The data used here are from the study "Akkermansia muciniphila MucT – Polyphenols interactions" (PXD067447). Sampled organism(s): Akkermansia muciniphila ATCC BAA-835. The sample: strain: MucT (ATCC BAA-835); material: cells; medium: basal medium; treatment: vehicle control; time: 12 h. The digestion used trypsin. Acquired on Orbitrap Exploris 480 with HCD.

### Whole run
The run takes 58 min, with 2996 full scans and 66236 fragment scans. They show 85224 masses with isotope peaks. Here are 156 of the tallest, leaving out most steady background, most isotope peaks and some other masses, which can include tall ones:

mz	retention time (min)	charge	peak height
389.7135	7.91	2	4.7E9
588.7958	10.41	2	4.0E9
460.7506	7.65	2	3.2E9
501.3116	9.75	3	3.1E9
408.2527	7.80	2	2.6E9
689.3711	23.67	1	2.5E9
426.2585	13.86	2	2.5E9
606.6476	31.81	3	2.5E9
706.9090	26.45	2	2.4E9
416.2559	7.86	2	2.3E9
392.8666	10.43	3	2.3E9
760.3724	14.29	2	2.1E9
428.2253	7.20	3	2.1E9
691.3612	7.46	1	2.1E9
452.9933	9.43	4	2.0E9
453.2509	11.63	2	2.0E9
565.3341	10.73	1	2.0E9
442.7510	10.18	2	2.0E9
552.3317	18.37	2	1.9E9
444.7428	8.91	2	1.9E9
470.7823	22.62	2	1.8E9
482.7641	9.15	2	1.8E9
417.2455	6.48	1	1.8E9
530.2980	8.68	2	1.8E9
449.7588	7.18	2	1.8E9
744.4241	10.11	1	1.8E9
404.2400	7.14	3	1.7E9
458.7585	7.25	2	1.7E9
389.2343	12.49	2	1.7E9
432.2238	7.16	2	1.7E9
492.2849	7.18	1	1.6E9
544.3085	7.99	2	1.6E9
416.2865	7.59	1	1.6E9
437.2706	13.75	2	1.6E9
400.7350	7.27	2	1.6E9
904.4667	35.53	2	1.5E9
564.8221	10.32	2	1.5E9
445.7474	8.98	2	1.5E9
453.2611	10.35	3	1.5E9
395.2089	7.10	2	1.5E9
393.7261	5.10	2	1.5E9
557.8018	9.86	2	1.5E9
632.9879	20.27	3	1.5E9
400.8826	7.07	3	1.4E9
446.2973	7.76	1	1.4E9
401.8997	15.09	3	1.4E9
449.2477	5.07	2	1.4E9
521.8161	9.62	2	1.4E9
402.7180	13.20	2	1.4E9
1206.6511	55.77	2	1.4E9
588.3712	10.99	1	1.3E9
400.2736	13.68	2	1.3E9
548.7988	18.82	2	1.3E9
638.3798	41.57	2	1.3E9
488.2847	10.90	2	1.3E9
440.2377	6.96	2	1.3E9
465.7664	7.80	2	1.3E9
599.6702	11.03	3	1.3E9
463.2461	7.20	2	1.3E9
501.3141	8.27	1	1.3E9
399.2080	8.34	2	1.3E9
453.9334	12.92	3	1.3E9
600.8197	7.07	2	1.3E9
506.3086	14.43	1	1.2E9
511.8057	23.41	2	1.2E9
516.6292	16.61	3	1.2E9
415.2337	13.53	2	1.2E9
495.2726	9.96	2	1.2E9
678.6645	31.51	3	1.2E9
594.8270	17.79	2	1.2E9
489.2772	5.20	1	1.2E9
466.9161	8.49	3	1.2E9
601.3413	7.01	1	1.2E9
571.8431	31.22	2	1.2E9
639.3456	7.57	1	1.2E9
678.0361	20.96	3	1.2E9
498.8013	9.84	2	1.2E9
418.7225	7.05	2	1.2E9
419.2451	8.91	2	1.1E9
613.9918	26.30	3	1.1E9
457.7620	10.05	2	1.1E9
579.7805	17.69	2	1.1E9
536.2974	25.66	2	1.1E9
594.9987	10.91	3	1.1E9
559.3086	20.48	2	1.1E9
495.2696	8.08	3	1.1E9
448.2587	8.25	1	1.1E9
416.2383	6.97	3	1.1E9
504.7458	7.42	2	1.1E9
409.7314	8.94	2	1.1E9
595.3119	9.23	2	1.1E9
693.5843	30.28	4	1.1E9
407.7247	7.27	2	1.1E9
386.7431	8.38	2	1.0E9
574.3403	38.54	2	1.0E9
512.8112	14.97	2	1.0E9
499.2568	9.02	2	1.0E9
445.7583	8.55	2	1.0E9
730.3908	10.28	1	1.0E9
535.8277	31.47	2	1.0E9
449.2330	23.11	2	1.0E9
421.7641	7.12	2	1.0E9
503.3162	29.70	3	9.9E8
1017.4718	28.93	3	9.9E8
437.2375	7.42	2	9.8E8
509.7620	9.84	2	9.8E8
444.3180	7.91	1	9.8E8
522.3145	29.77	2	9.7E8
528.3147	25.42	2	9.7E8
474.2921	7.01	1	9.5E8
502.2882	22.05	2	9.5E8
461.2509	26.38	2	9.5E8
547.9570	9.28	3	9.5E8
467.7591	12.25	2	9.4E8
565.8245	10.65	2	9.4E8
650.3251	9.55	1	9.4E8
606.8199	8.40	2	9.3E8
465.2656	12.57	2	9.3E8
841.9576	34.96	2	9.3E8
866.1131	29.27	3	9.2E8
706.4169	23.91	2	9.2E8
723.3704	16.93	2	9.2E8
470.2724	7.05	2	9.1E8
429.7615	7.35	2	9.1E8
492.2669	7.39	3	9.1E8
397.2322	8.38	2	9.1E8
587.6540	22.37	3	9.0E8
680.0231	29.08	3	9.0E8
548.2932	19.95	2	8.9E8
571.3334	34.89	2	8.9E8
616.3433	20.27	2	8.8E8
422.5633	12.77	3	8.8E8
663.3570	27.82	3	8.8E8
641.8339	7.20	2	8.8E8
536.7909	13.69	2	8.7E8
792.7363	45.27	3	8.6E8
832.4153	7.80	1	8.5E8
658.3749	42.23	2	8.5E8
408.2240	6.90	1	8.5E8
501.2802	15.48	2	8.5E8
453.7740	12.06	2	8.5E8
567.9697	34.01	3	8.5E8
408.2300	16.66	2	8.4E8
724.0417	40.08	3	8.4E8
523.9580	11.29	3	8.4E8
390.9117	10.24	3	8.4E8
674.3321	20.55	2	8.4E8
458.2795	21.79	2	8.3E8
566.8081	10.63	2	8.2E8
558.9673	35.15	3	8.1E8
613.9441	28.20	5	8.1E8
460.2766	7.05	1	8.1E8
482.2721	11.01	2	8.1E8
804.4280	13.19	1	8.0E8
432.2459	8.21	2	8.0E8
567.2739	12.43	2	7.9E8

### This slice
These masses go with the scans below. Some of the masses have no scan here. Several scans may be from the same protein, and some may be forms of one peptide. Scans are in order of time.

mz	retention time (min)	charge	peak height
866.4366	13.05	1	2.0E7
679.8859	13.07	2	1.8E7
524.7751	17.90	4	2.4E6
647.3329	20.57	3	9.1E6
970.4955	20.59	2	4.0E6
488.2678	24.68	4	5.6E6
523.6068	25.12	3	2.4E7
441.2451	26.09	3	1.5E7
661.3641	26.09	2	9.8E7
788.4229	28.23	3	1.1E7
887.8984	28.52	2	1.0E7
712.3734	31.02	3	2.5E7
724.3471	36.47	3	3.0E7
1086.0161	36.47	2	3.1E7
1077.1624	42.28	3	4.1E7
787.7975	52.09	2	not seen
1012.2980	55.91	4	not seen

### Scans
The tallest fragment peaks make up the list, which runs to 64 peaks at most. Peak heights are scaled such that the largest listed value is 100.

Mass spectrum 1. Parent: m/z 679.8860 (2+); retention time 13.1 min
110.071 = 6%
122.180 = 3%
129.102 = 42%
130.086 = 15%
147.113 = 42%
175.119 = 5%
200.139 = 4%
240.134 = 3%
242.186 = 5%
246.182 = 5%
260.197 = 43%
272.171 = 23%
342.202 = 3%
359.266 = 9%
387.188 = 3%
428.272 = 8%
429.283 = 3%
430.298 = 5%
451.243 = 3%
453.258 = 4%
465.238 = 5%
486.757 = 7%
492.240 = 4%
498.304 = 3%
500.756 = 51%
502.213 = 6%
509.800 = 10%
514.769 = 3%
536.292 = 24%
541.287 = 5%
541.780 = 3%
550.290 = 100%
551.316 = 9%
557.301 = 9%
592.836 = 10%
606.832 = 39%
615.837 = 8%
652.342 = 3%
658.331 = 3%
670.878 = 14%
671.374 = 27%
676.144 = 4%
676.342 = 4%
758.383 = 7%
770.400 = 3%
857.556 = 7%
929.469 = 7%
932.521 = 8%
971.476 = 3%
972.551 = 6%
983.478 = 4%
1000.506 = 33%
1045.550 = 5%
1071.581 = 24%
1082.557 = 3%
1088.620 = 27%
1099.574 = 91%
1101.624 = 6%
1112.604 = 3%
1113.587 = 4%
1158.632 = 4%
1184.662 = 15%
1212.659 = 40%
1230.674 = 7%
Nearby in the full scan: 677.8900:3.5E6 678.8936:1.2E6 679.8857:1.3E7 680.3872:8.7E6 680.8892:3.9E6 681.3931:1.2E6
Candidate peptides:
1) KEEDRASLAVIK, probability 0.99
Source protein: General substrate transporter (Amuc_0419, B2UNE5)
Fragment matches: y1-H2O (129.10); y1-NH3 (130.09); y1 (147.11); b2-H2O (240.13); y2-H2O (242.19); y2 (260.20); y3 (359.27); b3 (387.19); y8^2 (429.28); y4 (430.30); b8^2 (465.24); b9-NH3^2 (492.24); b9^2 (500.76); b4 (502.21); b10-H2O^2 (541.29); b10-NH3^2 (541.78); b10^2 (550.29); y10^2 (551.32); b11^2 (606.83); y11^2 (615.84); precursor-H2O^2 (670.88); precursor-NH3^2 (671.37); y8 (857.56); b8 (929.47); b9-NH3 (983.48); b9 (1000.51); a10 (1071.58); b10-NH3 (1082.56); b10 (1099.57); y10 (1101.62); a11 (1184.66); b11 (1212.66); y11 (1230.67)

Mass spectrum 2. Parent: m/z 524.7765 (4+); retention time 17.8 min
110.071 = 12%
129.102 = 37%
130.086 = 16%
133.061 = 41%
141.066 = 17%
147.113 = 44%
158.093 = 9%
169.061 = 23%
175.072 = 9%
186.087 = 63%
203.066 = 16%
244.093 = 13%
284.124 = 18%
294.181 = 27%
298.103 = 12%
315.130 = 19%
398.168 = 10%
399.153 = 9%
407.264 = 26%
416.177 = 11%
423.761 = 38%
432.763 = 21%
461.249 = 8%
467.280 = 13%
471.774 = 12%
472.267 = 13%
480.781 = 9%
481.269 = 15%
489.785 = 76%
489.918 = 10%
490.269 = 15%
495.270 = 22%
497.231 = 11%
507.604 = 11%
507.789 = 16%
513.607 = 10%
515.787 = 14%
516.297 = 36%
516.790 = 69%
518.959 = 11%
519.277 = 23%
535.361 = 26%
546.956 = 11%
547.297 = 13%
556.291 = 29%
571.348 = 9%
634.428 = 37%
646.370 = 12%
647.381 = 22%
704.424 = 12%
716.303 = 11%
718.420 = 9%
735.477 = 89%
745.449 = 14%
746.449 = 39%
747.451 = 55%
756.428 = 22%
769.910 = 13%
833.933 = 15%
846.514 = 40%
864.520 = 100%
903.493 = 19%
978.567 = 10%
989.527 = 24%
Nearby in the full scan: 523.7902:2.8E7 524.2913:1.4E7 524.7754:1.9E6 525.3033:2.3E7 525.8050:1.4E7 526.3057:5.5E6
Candidate peptides:
1) RLSPLHHIMSHASAQPSLN, probability 0.90
Source protein: YqgE/AlgH family protein (Amuc_1764, B2UMM6)
Fragment matches: imm H (110.07); y1 (133.06); b13^3 (489.92); y10-H2O^2 (497.23); b14^3 (513.61); b15^3 (556.29); b6 (704.42); b14^2 (769.91); b15^2 (833.93)
Looks chimeric with: ANETVKLFK, charge 2, m/z 525.30; its peaks: y1 (147.11); b2 (186.09); y2 (294.18); b3 (315.13); y3 (407.26); b4 (416.18); y4 (535.36); y5 (634.43); y6 (735.48); b7 (756.43); y7 (864.52); b8 (903.49); y8 (978.57)

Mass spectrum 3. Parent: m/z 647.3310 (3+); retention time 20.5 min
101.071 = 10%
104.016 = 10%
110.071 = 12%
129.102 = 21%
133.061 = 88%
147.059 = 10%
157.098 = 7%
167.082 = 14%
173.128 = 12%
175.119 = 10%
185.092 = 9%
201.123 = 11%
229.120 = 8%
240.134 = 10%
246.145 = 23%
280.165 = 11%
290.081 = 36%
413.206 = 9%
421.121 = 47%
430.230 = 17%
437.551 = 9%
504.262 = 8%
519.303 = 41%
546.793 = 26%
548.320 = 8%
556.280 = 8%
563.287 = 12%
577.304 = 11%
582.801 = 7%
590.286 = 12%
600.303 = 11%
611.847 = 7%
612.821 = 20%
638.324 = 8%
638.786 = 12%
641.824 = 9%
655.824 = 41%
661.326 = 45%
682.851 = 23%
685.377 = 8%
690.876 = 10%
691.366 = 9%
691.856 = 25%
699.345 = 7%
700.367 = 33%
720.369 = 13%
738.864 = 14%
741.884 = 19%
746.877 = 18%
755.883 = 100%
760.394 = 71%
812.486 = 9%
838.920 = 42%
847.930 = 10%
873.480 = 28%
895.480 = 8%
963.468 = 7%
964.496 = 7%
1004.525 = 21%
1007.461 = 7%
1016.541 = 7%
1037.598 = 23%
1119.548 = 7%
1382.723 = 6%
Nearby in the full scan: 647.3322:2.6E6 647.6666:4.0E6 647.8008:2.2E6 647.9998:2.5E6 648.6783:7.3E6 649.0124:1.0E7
Relative to scan 2, the neutral mass is about 156.11 Da lighter. Recurring here: that scan's y1. Moved by the same mass, divided by the ion's charge: scan 2's b6 to 548.32 (b5 here), b14^2 to 691.86 (b13^2 here), b15^2 to 755.88 (b14^2 here).
Candidate peptides:
1) LSPLHHIMSHASAQPSLN, probability 0.99
Source protein: YqgE/AlgH family protein (Amuc_1764, B2UMM6)
Fragment matches: imm Q (101.07); imm H (110.07); y1 (133.06); internal-SP-CO (157.10); internal-SP-H2O (167.08); a2 (173.13); internal-SP (185.09); b2 (201.12); y2-NH3 (229.12); y2 (246.15); b3-H2O (280.17); y4-NH3 (413.21); y4 (430.23); b5 (548.32); b10^2 (577.30); b11^2 (612.82); b13-H2O^2 (682.85); b6 (685.38); b13^2 (691.86); b14-H2O^2 (746.88); b14^2 (755.88); b16-H2O^2 (838.92); b16^2 (847.93); b9 (1016.54)

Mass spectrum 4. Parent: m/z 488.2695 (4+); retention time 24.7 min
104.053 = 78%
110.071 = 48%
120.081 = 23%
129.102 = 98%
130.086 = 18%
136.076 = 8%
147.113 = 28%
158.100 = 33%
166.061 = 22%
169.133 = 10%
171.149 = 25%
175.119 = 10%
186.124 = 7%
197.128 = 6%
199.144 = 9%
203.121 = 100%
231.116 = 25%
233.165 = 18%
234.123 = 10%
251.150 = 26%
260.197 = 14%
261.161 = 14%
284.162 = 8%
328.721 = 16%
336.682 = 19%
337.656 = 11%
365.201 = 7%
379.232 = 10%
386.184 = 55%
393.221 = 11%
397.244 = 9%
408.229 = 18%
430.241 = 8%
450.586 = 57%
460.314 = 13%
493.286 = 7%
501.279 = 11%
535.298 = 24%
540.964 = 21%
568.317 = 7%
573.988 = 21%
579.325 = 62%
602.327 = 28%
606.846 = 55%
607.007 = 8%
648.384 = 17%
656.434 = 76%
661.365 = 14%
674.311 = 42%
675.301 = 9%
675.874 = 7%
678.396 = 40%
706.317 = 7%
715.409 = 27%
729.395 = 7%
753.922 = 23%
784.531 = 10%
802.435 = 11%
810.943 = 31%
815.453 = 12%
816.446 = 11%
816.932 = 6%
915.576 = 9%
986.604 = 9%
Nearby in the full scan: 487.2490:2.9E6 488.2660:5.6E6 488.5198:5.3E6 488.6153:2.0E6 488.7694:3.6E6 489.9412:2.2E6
Candidate peptides:
1) MVVNGKDGYAMKPVSILK, probability 0.99
Source protein: General substrate transporter (Amuc_0419, B2UNE5)
Fragment matches: imm M (104.05); y1-H2O (129.10); y1-NH3 (130.09); imm Y (136.08); y1 (147.11); a2 (203.12); b2 (231.12); y2 (260.20); internal-PVS (284.16); y6^2 (328.72); internal-PVSI (397.24); y4 (460.31); y15^3 (540.96); y16^3 (573.99); y17^3 (607.01); y6 (656.43); y12^2 (661.37); y14^2 (753.92); y7 (784.53); y15-NH3^2 (802.44); y15^2 (810.94); y8 (915.58); y9 (986.60)
Looks chimeric with: FLITAGPTR, charge 2, m/z 488.29; its peaks: y1 (175.12); b2 (261.16); y4 (430.24); y5 (501.28); y6 (602.33); y7 (715.41)

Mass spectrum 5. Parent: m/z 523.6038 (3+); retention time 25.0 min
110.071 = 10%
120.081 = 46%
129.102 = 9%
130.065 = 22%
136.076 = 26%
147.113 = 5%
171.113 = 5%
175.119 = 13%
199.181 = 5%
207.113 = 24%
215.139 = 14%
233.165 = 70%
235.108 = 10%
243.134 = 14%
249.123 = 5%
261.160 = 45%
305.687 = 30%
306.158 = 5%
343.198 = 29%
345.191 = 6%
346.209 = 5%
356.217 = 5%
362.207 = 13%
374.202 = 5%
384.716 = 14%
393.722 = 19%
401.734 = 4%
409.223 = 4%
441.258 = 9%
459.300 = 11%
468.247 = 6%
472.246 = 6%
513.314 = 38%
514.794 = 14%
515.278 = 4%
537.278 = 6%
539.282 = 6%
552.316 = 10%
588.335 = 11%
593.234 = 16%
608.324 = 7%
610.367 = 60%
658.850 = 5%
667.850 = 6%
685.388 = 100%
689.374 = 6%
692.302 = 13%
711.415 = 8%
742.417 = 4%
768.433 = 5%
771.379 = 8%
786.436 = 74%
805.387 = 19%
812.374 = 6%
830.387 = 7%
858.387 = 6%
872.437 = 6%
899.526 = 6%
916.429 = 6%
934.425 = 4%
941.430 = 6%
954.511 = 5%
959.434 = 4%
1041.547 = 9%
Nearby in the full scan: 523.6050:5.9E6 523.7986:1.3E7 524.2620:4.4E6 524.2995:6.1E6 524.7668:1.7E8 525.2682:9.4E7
Candidate peptides:
1) AYVGHSGWTPPQLR, probability 0.99
Source protein: YqgE/AlgH family protein (Amuc_1764, B2UMM6)
Fragment matches: imm H (110.07); imm Y (136.08); y1 (175.12); a2 (207.11); b2 (235.11); y5^2 (305.69); y4 (513.31); y5 (610.37); y12-H2O^2 (658.85); y12^2 (667.85); y6 (711.42); b8 (858.39); b9-H2O (941.43); y8 (954.51); b9 (959.43); y9 (1041.55)
Looks chimeric with: FLTPELQAK, charge 2, m/z 523.80; its peaks: y1 (147.11); b2 (261.16); y3 (346.21); b3 (362.21); y5 (588.34); y6 (685.39); y7 (786.44)

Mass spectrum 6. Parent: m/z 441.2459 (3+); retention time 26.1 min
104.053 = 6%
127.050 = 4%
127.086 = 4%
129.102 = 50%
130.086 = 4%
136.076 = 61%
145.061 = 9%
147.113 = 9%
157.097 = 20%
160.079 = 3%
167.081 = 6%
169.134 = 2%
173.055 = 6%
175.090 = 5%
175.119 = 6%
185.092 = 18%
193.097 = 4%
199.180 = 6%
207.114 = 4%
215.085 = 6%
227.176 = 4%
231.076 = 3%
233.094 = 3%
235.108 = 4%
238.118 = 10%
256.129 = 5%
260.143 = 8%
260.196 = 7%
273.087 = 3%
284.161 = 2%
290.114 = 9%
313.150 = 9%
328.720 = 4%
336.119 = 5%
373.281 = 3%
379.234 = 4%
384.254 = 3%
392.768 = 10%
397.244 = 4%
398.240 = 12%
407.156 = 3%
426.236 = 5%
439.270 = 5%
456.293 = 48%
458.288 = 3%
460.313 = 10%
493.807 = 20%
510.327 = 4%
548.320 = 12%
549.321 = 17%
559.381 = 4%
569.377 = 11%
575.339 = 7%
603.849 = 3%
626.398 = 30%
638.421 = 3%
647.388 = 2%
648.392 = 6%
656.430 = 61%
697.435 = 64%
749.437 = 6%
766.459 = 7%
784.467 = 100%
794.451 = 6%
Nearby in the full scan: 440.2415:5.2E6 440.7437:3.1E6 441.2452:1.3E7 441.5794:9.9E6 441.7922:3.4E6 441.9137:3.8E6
Relative to scan 4, this peptide measures about 628.33 Da lighter. Shared peaks include scan 4's y1, y2, y4, y6 and y6^2.
Candidate peptides:
1) DGYAMKPVSILK, probability 0.99
Source protein: General substrate transporter (Amuc_0419, B2UNE5)
Fragment matches: imm M (104.05); y1-H2O (129.10); y1-NH3 (130.09); imm Y (136.08); a2 (145.06); y1 (147.11); b2 (173.06); y2 (260.20); internal-PVS (284.16); y6^2 (328.72); b3 (336.12); y3 (373.28); y7-NH3^2 (384.25); y7^2 (392.77); internal-PVSI (397.24); b4 (407.16); y8^2 (458.29); y4 (460.31); y9^2 (493.81); internal-PVSIL (510.33); y5 (559.38); y10^2 (575.34); y11^2 (603.85); y6-H2O (638.42); y6 (656.43)

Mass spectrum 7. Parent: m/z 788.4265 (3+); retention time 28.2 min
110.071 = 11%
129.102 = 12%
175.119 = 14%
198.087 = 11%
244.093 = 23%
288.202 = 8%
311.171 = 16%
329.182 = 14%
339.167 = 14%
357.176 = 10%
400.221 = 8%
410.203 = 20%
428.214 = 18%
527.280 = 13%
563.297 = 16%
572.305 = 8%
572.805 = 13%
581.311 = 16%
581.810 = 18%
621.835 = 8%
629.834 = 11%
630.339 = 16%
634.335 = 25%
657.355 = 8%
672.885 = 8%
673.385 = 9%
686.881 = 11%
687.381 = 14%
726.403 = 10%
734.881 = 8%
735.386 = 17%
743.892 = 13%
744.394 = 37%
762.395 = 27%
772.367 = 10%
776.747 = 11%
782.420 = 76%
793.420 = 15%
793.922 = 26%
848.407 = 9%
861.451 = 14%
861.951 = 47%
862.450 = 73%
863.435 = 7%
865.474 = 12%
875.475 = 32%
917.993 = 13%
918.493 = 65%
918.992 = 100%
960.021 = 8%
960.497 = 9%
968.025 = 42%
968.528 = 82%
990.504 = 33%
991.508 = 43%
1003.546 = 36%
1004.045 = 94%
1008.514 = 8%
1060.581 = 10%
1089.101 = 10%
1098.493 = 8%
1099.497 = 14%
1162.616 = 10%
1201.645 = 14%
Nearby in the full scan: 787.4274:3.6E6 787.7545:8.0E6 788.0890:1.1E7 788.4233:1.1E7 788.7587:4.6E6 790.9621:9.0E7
Candidate peptides:
1) TGTLINGAYGRAGATARVTASQAR, probability 0.60
2) anything else, probability 0.40
Source protein: Uncharacterized protein (CXU09_01030, A0AAP8NMK2), if the peptide is right
Fragment matches: y1 (175.12); y13-NH3^2 (621.84); y13^2 (630.34); b7 (657.36); precursor-H2O^3 (782.42); y10 (1060.58)

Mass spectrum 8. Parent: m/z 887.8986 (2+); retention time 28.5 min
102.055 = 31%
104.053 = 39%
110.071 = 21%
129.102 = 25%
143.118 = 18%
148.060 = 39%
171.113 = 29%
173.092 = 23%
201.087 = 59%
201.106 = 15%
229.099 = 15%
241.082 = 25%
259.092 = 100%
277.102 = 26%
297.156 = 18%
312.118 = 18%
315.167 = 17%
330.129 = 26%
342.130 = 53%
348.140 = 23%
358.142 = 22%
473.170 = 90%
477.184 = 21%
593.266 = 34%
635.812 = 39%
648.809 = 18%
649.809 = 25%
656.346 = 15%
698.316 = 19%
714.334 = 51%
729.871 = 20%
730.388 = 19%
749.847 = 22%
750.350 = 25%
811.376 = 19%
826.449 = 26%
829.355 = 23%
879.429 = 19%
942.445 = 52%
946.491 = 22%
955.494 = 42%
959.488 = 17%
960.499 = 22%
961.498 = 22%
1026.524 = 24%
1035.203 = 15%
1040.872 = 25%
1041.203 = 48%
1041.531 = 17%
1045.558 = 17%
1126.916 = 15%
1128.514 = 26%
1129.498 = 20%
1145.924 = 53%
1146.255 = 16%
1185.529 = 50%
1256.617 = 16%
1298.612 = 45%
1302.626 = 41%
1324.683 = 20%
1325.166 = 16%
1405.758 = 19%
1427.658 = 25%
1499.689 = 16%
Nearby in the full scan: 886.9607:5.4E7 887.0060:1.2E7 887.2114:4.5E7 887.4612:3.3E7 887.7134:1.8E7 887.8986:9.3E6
Candidate peptides:
1) MPEDPKMIGEGIEAEE, probability 0.99
Source protein: General substrate transporter (Amuc_0419, B2UNE5)
Fragment matches: imm E (102.06); imm M (104.05); internal-IG-CO (143.12); y1 (148.06); internal-IG (171.11); internal-EA-CO (173.09); internal-EA (201.09); a2 (201.11); b2 (229.10); y2-H2O (259.09); y2 (277.10); y3-H2O (330.13); internal-PED (342.13); y3 (348.14); b3 (358.14); b4 (473.17); y4 (477.18); b11^2 (593.27); b12^2 (649.81); internal-PKMIGE (656.35); b6 (698.32); b13^2 (714.33); b14^2 (749.85); b14^2+i (750.35); b7 (829.36); b8 (942.45); b10 (1128.51); b11 (1185.53); b12 (1298.61); y12 (1302.63); b13 (1427.66)

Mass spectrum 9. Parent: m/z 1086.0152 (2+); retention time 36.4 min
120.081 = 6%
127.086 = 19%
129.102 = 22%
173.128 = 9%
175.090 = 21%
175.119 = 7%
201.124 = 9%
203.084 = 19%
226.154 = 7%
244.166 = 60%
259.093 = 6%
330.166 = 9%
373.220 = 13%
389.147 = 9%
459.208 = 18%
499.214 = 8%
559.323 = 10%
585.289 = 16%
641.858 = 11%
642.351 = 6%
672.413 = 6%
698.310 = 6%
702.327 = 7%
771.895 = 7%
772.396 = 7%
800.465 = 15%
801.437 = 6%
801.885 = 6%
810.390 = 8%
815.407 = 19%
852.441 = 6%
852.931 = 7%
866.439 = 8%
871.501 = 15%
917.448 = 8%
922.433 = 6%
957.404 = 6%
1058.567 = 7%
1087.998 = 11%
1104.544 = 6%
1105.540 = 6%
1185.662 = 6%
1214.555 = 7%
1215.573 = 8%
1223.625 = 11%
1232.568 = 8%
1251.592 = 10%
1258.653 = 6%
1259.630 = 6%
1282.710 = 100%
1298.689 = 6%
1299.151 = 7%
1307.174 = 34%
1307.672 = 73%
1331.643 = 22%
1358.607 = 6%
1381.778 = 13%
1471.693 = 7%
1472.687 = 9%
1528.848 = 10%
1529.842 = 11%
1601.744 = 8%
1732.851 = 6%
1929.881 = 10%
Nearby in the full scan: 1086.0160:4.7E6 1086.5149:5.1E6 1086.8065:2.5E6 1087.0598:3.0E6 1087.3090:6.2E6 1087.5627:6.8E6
Candidate peptides:
1) SLEEIEGYFTTGKMPEDPK, probability 0.90
Source protein: General substrate transporter (Amuc_0419, B2UNE5)
Fragment matches: imm F (120.08); y1-H2O (129.10); a2 (173.13); b2 (201.12); y2-H2O (226.15); y2 (244.17); b3 (330.17); b4 (459.21); y5 (585.29)

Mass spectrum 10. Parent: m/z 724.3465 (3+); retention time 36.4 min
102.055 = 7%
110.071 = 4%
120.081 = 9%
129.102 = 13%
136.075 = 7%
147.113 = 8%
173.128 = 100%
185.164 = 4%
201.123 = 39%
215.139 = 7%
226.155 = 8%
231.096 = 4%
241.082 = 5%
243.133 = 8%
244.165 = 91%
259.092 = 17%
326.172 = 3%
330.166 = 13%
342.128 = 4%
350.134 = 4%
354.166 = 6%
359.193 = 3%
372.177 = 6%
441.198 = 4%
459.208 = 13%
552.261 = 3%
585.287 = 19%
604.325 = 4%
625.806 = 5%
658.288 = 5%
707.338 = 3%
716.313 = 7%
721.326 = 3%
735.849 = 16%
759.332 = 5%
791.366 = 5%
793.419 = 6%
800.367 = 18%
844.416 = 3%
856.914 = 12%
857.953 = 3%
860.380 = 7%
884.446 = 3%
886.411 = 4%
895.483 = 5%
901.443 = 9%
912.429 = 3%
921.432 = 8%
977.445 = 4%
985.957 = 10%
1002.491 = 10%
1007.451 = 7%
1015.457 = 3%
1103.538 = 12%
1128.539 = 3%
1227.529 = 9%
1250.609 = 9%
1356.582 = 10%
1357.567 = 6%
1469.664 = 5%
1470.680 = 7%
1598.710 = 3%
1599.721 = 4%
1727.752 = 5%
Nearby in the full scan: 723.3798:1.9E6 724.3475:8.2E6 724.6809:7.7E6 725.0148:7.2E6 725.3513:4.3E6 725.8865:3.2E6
The same neutral mass as scan 9, at another charge and at about the same time. Shared peaks include that scan's b2, b3, b4, y2 and y5.
Candidate peptides:
1) SLEEIEGYFTTGKMPEDPK, probability 0.99
Source protein: General substrate transporter (Amuc_0419, B2UNE5)
Fragment matches: imm E (102.06); imm F (120.08); y1-H2O (129.10); imm Y (136.08); y1 (147.11); a2 (173.13); b2 (201.12); internal-LE-CO (215.14); y2-H2O (226.16); internal-EE-CO (231.10); internal-EE-H2O (241.08); internal-LE (243.13); y2 (244.17); internal-EE (259.09); b3 (330.17); internal-PED (342.13); internal-EGY (350.13); internal-LEE-H2O (354.17); y3 (359.19); internal-LEE (372.18); b4-H2O (441.20); b4 (459.21); y5 (585.29); y11^2 (625.81); y12^2 (707.34); y13^2 (735.85); y14-H2O^2 (791.37); y14^2 (800.37); y7 (844.42); y15^2 (856.91); y8 (901.44); y16-H2O^2 (912.43); y17-NH3^2 (977.45); y17^2 (985.96); y9 (1002.49); y10 (1103.54); y11 (1250.61); y13 (1470.68); y14 (1599.72)

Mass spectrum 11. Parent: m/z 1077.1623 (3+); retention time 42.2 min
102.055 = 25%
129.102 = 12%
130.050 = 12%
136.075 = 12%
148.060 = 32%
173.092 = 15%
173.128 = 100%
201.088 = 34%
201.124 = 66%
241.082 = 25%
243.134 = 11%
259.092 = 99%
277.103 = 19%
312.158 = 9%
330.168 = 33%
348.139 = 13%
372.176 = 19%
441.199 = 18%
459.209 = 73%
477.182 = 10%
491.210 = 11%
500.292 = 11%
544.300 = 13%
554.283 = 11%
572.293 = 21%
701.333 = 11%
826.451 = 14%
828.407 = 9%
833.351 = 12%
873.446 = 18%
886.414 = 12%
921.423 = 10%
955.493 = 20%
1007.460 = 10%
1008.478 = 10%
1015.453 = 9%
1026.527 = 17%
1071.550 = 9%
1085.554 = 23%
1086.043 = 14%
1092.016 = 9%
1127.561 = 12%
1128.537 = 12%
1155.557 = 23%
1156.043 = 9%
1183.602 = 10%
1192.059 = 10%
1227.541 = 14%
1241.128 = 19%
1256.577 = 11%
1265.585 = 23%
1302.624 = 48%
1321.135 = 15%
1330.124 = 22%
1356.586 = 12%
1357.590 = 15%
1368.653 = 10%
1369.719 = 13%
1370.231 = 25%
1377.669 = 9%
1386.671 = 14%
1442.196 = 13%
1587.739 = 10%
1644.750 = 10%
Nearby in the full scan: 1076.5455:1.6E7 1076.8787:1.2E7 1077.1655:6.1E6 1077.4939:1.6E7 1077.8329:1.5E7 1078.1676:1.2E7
Relative to scan 10, this peptide measures about 1058.45 Da heavier. The peaks in common include scan 10's b2, b3 and b4. Shifted by that mass: scan 10's y2 to 1302.62 (y12 here).
Candidate peptides:
1) SLEEIEGYFTTGKMPEDPKMIGEGIEAEE, probability 0.90
Source protein: General substrate transporter (Amuc_0419, B2UNE5)
Fragment matches: imm E (102.06); y1-H2O (130.05); imm Y (136.08); y1 (148.06); internal-EA-CO (173.09); a2 (173.13); internal-EA (201.09); b2 (201.12); internal-LE (243.13); y2-H2O (259.09); y2 (277.10); b3-H2O (312.16); b3 (330.17); y3 (348.14); internal-LEE (372.18); b4-H2O (441.20); b4 (459.21); y4 (477.18); a5 (544.30); b5-H2O (554.28); b5 (572.29); b6 (701.33); y8 (833.35); b8 (921.42); y23-NH3^2 (1256.58); y12 (1302.62); b25-NH3^2 (1368.65)

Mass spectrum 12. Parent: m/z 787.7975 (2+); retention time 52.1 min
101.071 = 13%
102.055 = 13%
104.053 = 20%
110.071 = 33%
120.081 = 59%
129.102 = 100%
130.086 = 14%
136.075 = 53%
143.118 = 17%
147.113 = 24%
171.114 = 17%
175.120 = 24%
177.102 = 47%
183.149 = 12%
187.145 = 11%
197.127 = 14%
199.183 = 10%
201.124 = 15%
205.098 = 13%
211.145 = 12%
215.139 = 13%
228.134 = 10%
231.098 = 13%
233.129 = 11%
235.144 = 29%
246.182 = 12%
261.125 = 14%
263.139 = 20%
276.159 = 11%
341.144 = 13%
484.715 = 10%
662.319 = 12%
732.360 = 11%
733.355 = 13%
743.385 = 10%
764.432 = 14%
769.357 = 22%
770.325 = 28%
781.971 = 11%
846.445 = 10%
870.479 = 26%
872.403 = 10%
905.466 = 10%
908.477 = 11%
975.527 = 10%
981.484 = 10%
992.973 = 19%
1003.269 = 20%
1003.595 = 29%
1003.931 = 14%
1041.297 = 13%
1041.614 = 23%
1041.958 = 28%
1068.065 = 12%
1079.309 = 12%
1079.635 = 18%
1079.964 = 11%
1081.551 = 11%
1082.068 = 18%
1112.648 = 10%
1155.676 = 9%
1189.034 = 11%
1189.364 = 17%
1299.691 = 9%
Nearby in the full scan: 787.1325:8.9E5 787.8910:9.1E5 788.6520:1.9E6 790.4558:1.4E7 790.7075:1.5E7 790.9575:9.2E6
Candidate peptides: unidentified

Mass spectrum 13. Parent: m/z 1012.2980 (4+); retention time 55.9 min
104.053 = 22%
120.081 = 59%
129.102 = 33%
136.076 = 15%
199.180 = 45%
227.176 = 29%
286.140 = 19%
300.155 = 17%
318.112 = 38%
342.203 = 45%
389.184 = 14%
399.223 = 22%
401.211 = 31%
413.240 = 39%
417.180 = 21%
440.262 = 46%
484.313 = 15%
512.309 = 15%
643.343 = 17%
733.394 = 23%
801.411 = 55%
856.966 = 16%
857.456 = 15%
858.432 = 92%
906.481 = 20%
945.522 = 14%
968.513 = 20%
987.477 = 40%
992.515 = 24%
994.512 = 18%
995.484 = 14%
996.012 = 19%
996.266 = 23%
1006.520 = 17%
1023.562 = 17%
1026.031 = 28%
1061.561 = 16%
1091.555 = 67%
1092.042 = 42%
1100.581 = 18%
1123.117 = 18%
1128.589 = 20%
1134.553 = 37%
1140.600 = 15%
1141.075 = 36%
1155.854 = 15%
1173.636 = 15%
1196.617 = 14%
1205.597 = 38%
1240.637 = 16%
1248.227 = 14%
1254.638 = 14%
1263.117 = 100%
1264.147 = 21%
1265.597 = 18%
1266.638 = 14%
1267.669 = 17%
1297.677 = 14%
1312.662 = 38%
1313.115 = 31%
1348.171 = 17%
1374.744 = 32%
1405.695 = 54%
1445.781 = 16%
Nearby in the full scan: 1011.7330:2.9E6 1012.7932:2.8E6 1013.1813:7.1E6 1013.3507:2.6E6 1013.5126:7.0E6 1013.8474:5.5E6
Candidate peptides:
1) LAGILVERPAENMAVIGIGINVFNDVSSIAGEIKDPPAR, probability 0.60
2) anything else, probability 0.40
Source protein: biotin--[biotin carboxyl-carrier protein] ligase (Amuc_0205, B2UMA0), if the peptide is right
Fragment matches: imm M (104.05); imm F (120.08); y4 (440.26); b14^2 (733.39); y19-NH3^2 (1006.52); y21-NH3^2 (1091.56); b37^3 (1267.67)

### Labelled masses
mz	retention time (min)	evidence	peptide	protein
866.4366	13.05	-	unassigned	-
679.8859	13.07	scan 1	KEEDRASLAVIK	General substrate transporter (B2UNE5)
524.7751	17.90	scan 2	RLSPLHHIMSHASAQPSLN	YqgE/AlgH family protein (B2UMM6)
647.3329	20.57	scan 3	LSPLHHIMSHASAQPSLN	YqgE/AlgH family protein (B2UMM6)
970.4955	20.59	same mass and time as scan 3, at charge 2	LSPLHHIMSHASAQPSLN	YqgE/AlgH family protein (B2UMM6)
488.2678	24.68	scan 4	MVVNGKDGYAMKPVSILK	General substrate transporter (B2UNE5)
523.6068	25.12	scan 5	AYVGHSGWTPPQLR	YqgE/AlgH family protein (B2UMM6)
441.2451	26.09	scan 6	DGYAMKPVSILK	General substrate transporter (B2UNE5)
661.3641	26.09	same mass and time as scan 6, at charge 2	DGYAMKPVSILK	General substrate transporter (B2UNE5)
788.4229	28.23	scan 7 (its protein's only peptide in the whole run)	TGTLINGAYGRAGATARVTASQAR (uncertain)	Uncharacterized protein (A0AAP8NMK2), if the peptide is right (rests on one peptide)
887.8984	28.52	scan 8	MPEDPKMIGEGIEAEE	General substrate transporter (B2UNE5)
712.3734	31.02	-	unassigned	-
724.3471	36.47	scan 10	SLEEIEGYFTTGKMPEDPK	General substrate transporter (B2UNE5)
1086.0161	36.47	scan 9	SLEEIEGYFTTGKMPEDPK	General substrate transporter (B2UNE5)
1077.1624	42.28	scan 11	SLEEIEGYFTTGKMPEDPKMIGEGIEAEE	General substrate transporter (B2UNE5)
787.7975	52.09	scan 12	unassigned	-
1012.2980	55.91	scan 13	LAGILVERPAENMAVIGIGINVFNDVSSIAGEIKDPPAR (uncertain)	biotin--[biotin carboxyl-carrier protein] ligase (B2UMA0), if the peptide is right

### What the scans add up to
- Scans 1, 4, 6, 8, 9, 10 and 11: 6 peptides of General substrate transporter (Amuc_0419, B2UNE5). These scans cover residues 481-492, 501-518 and 625-653 of its 653 residues.
- Scans 2, 3 and 5: 3 peptides of YqgE/AlgH family protein (Amuc_1764, B2UMM6). These scans cover residues 123-136 and 169-187 of its 187 residues.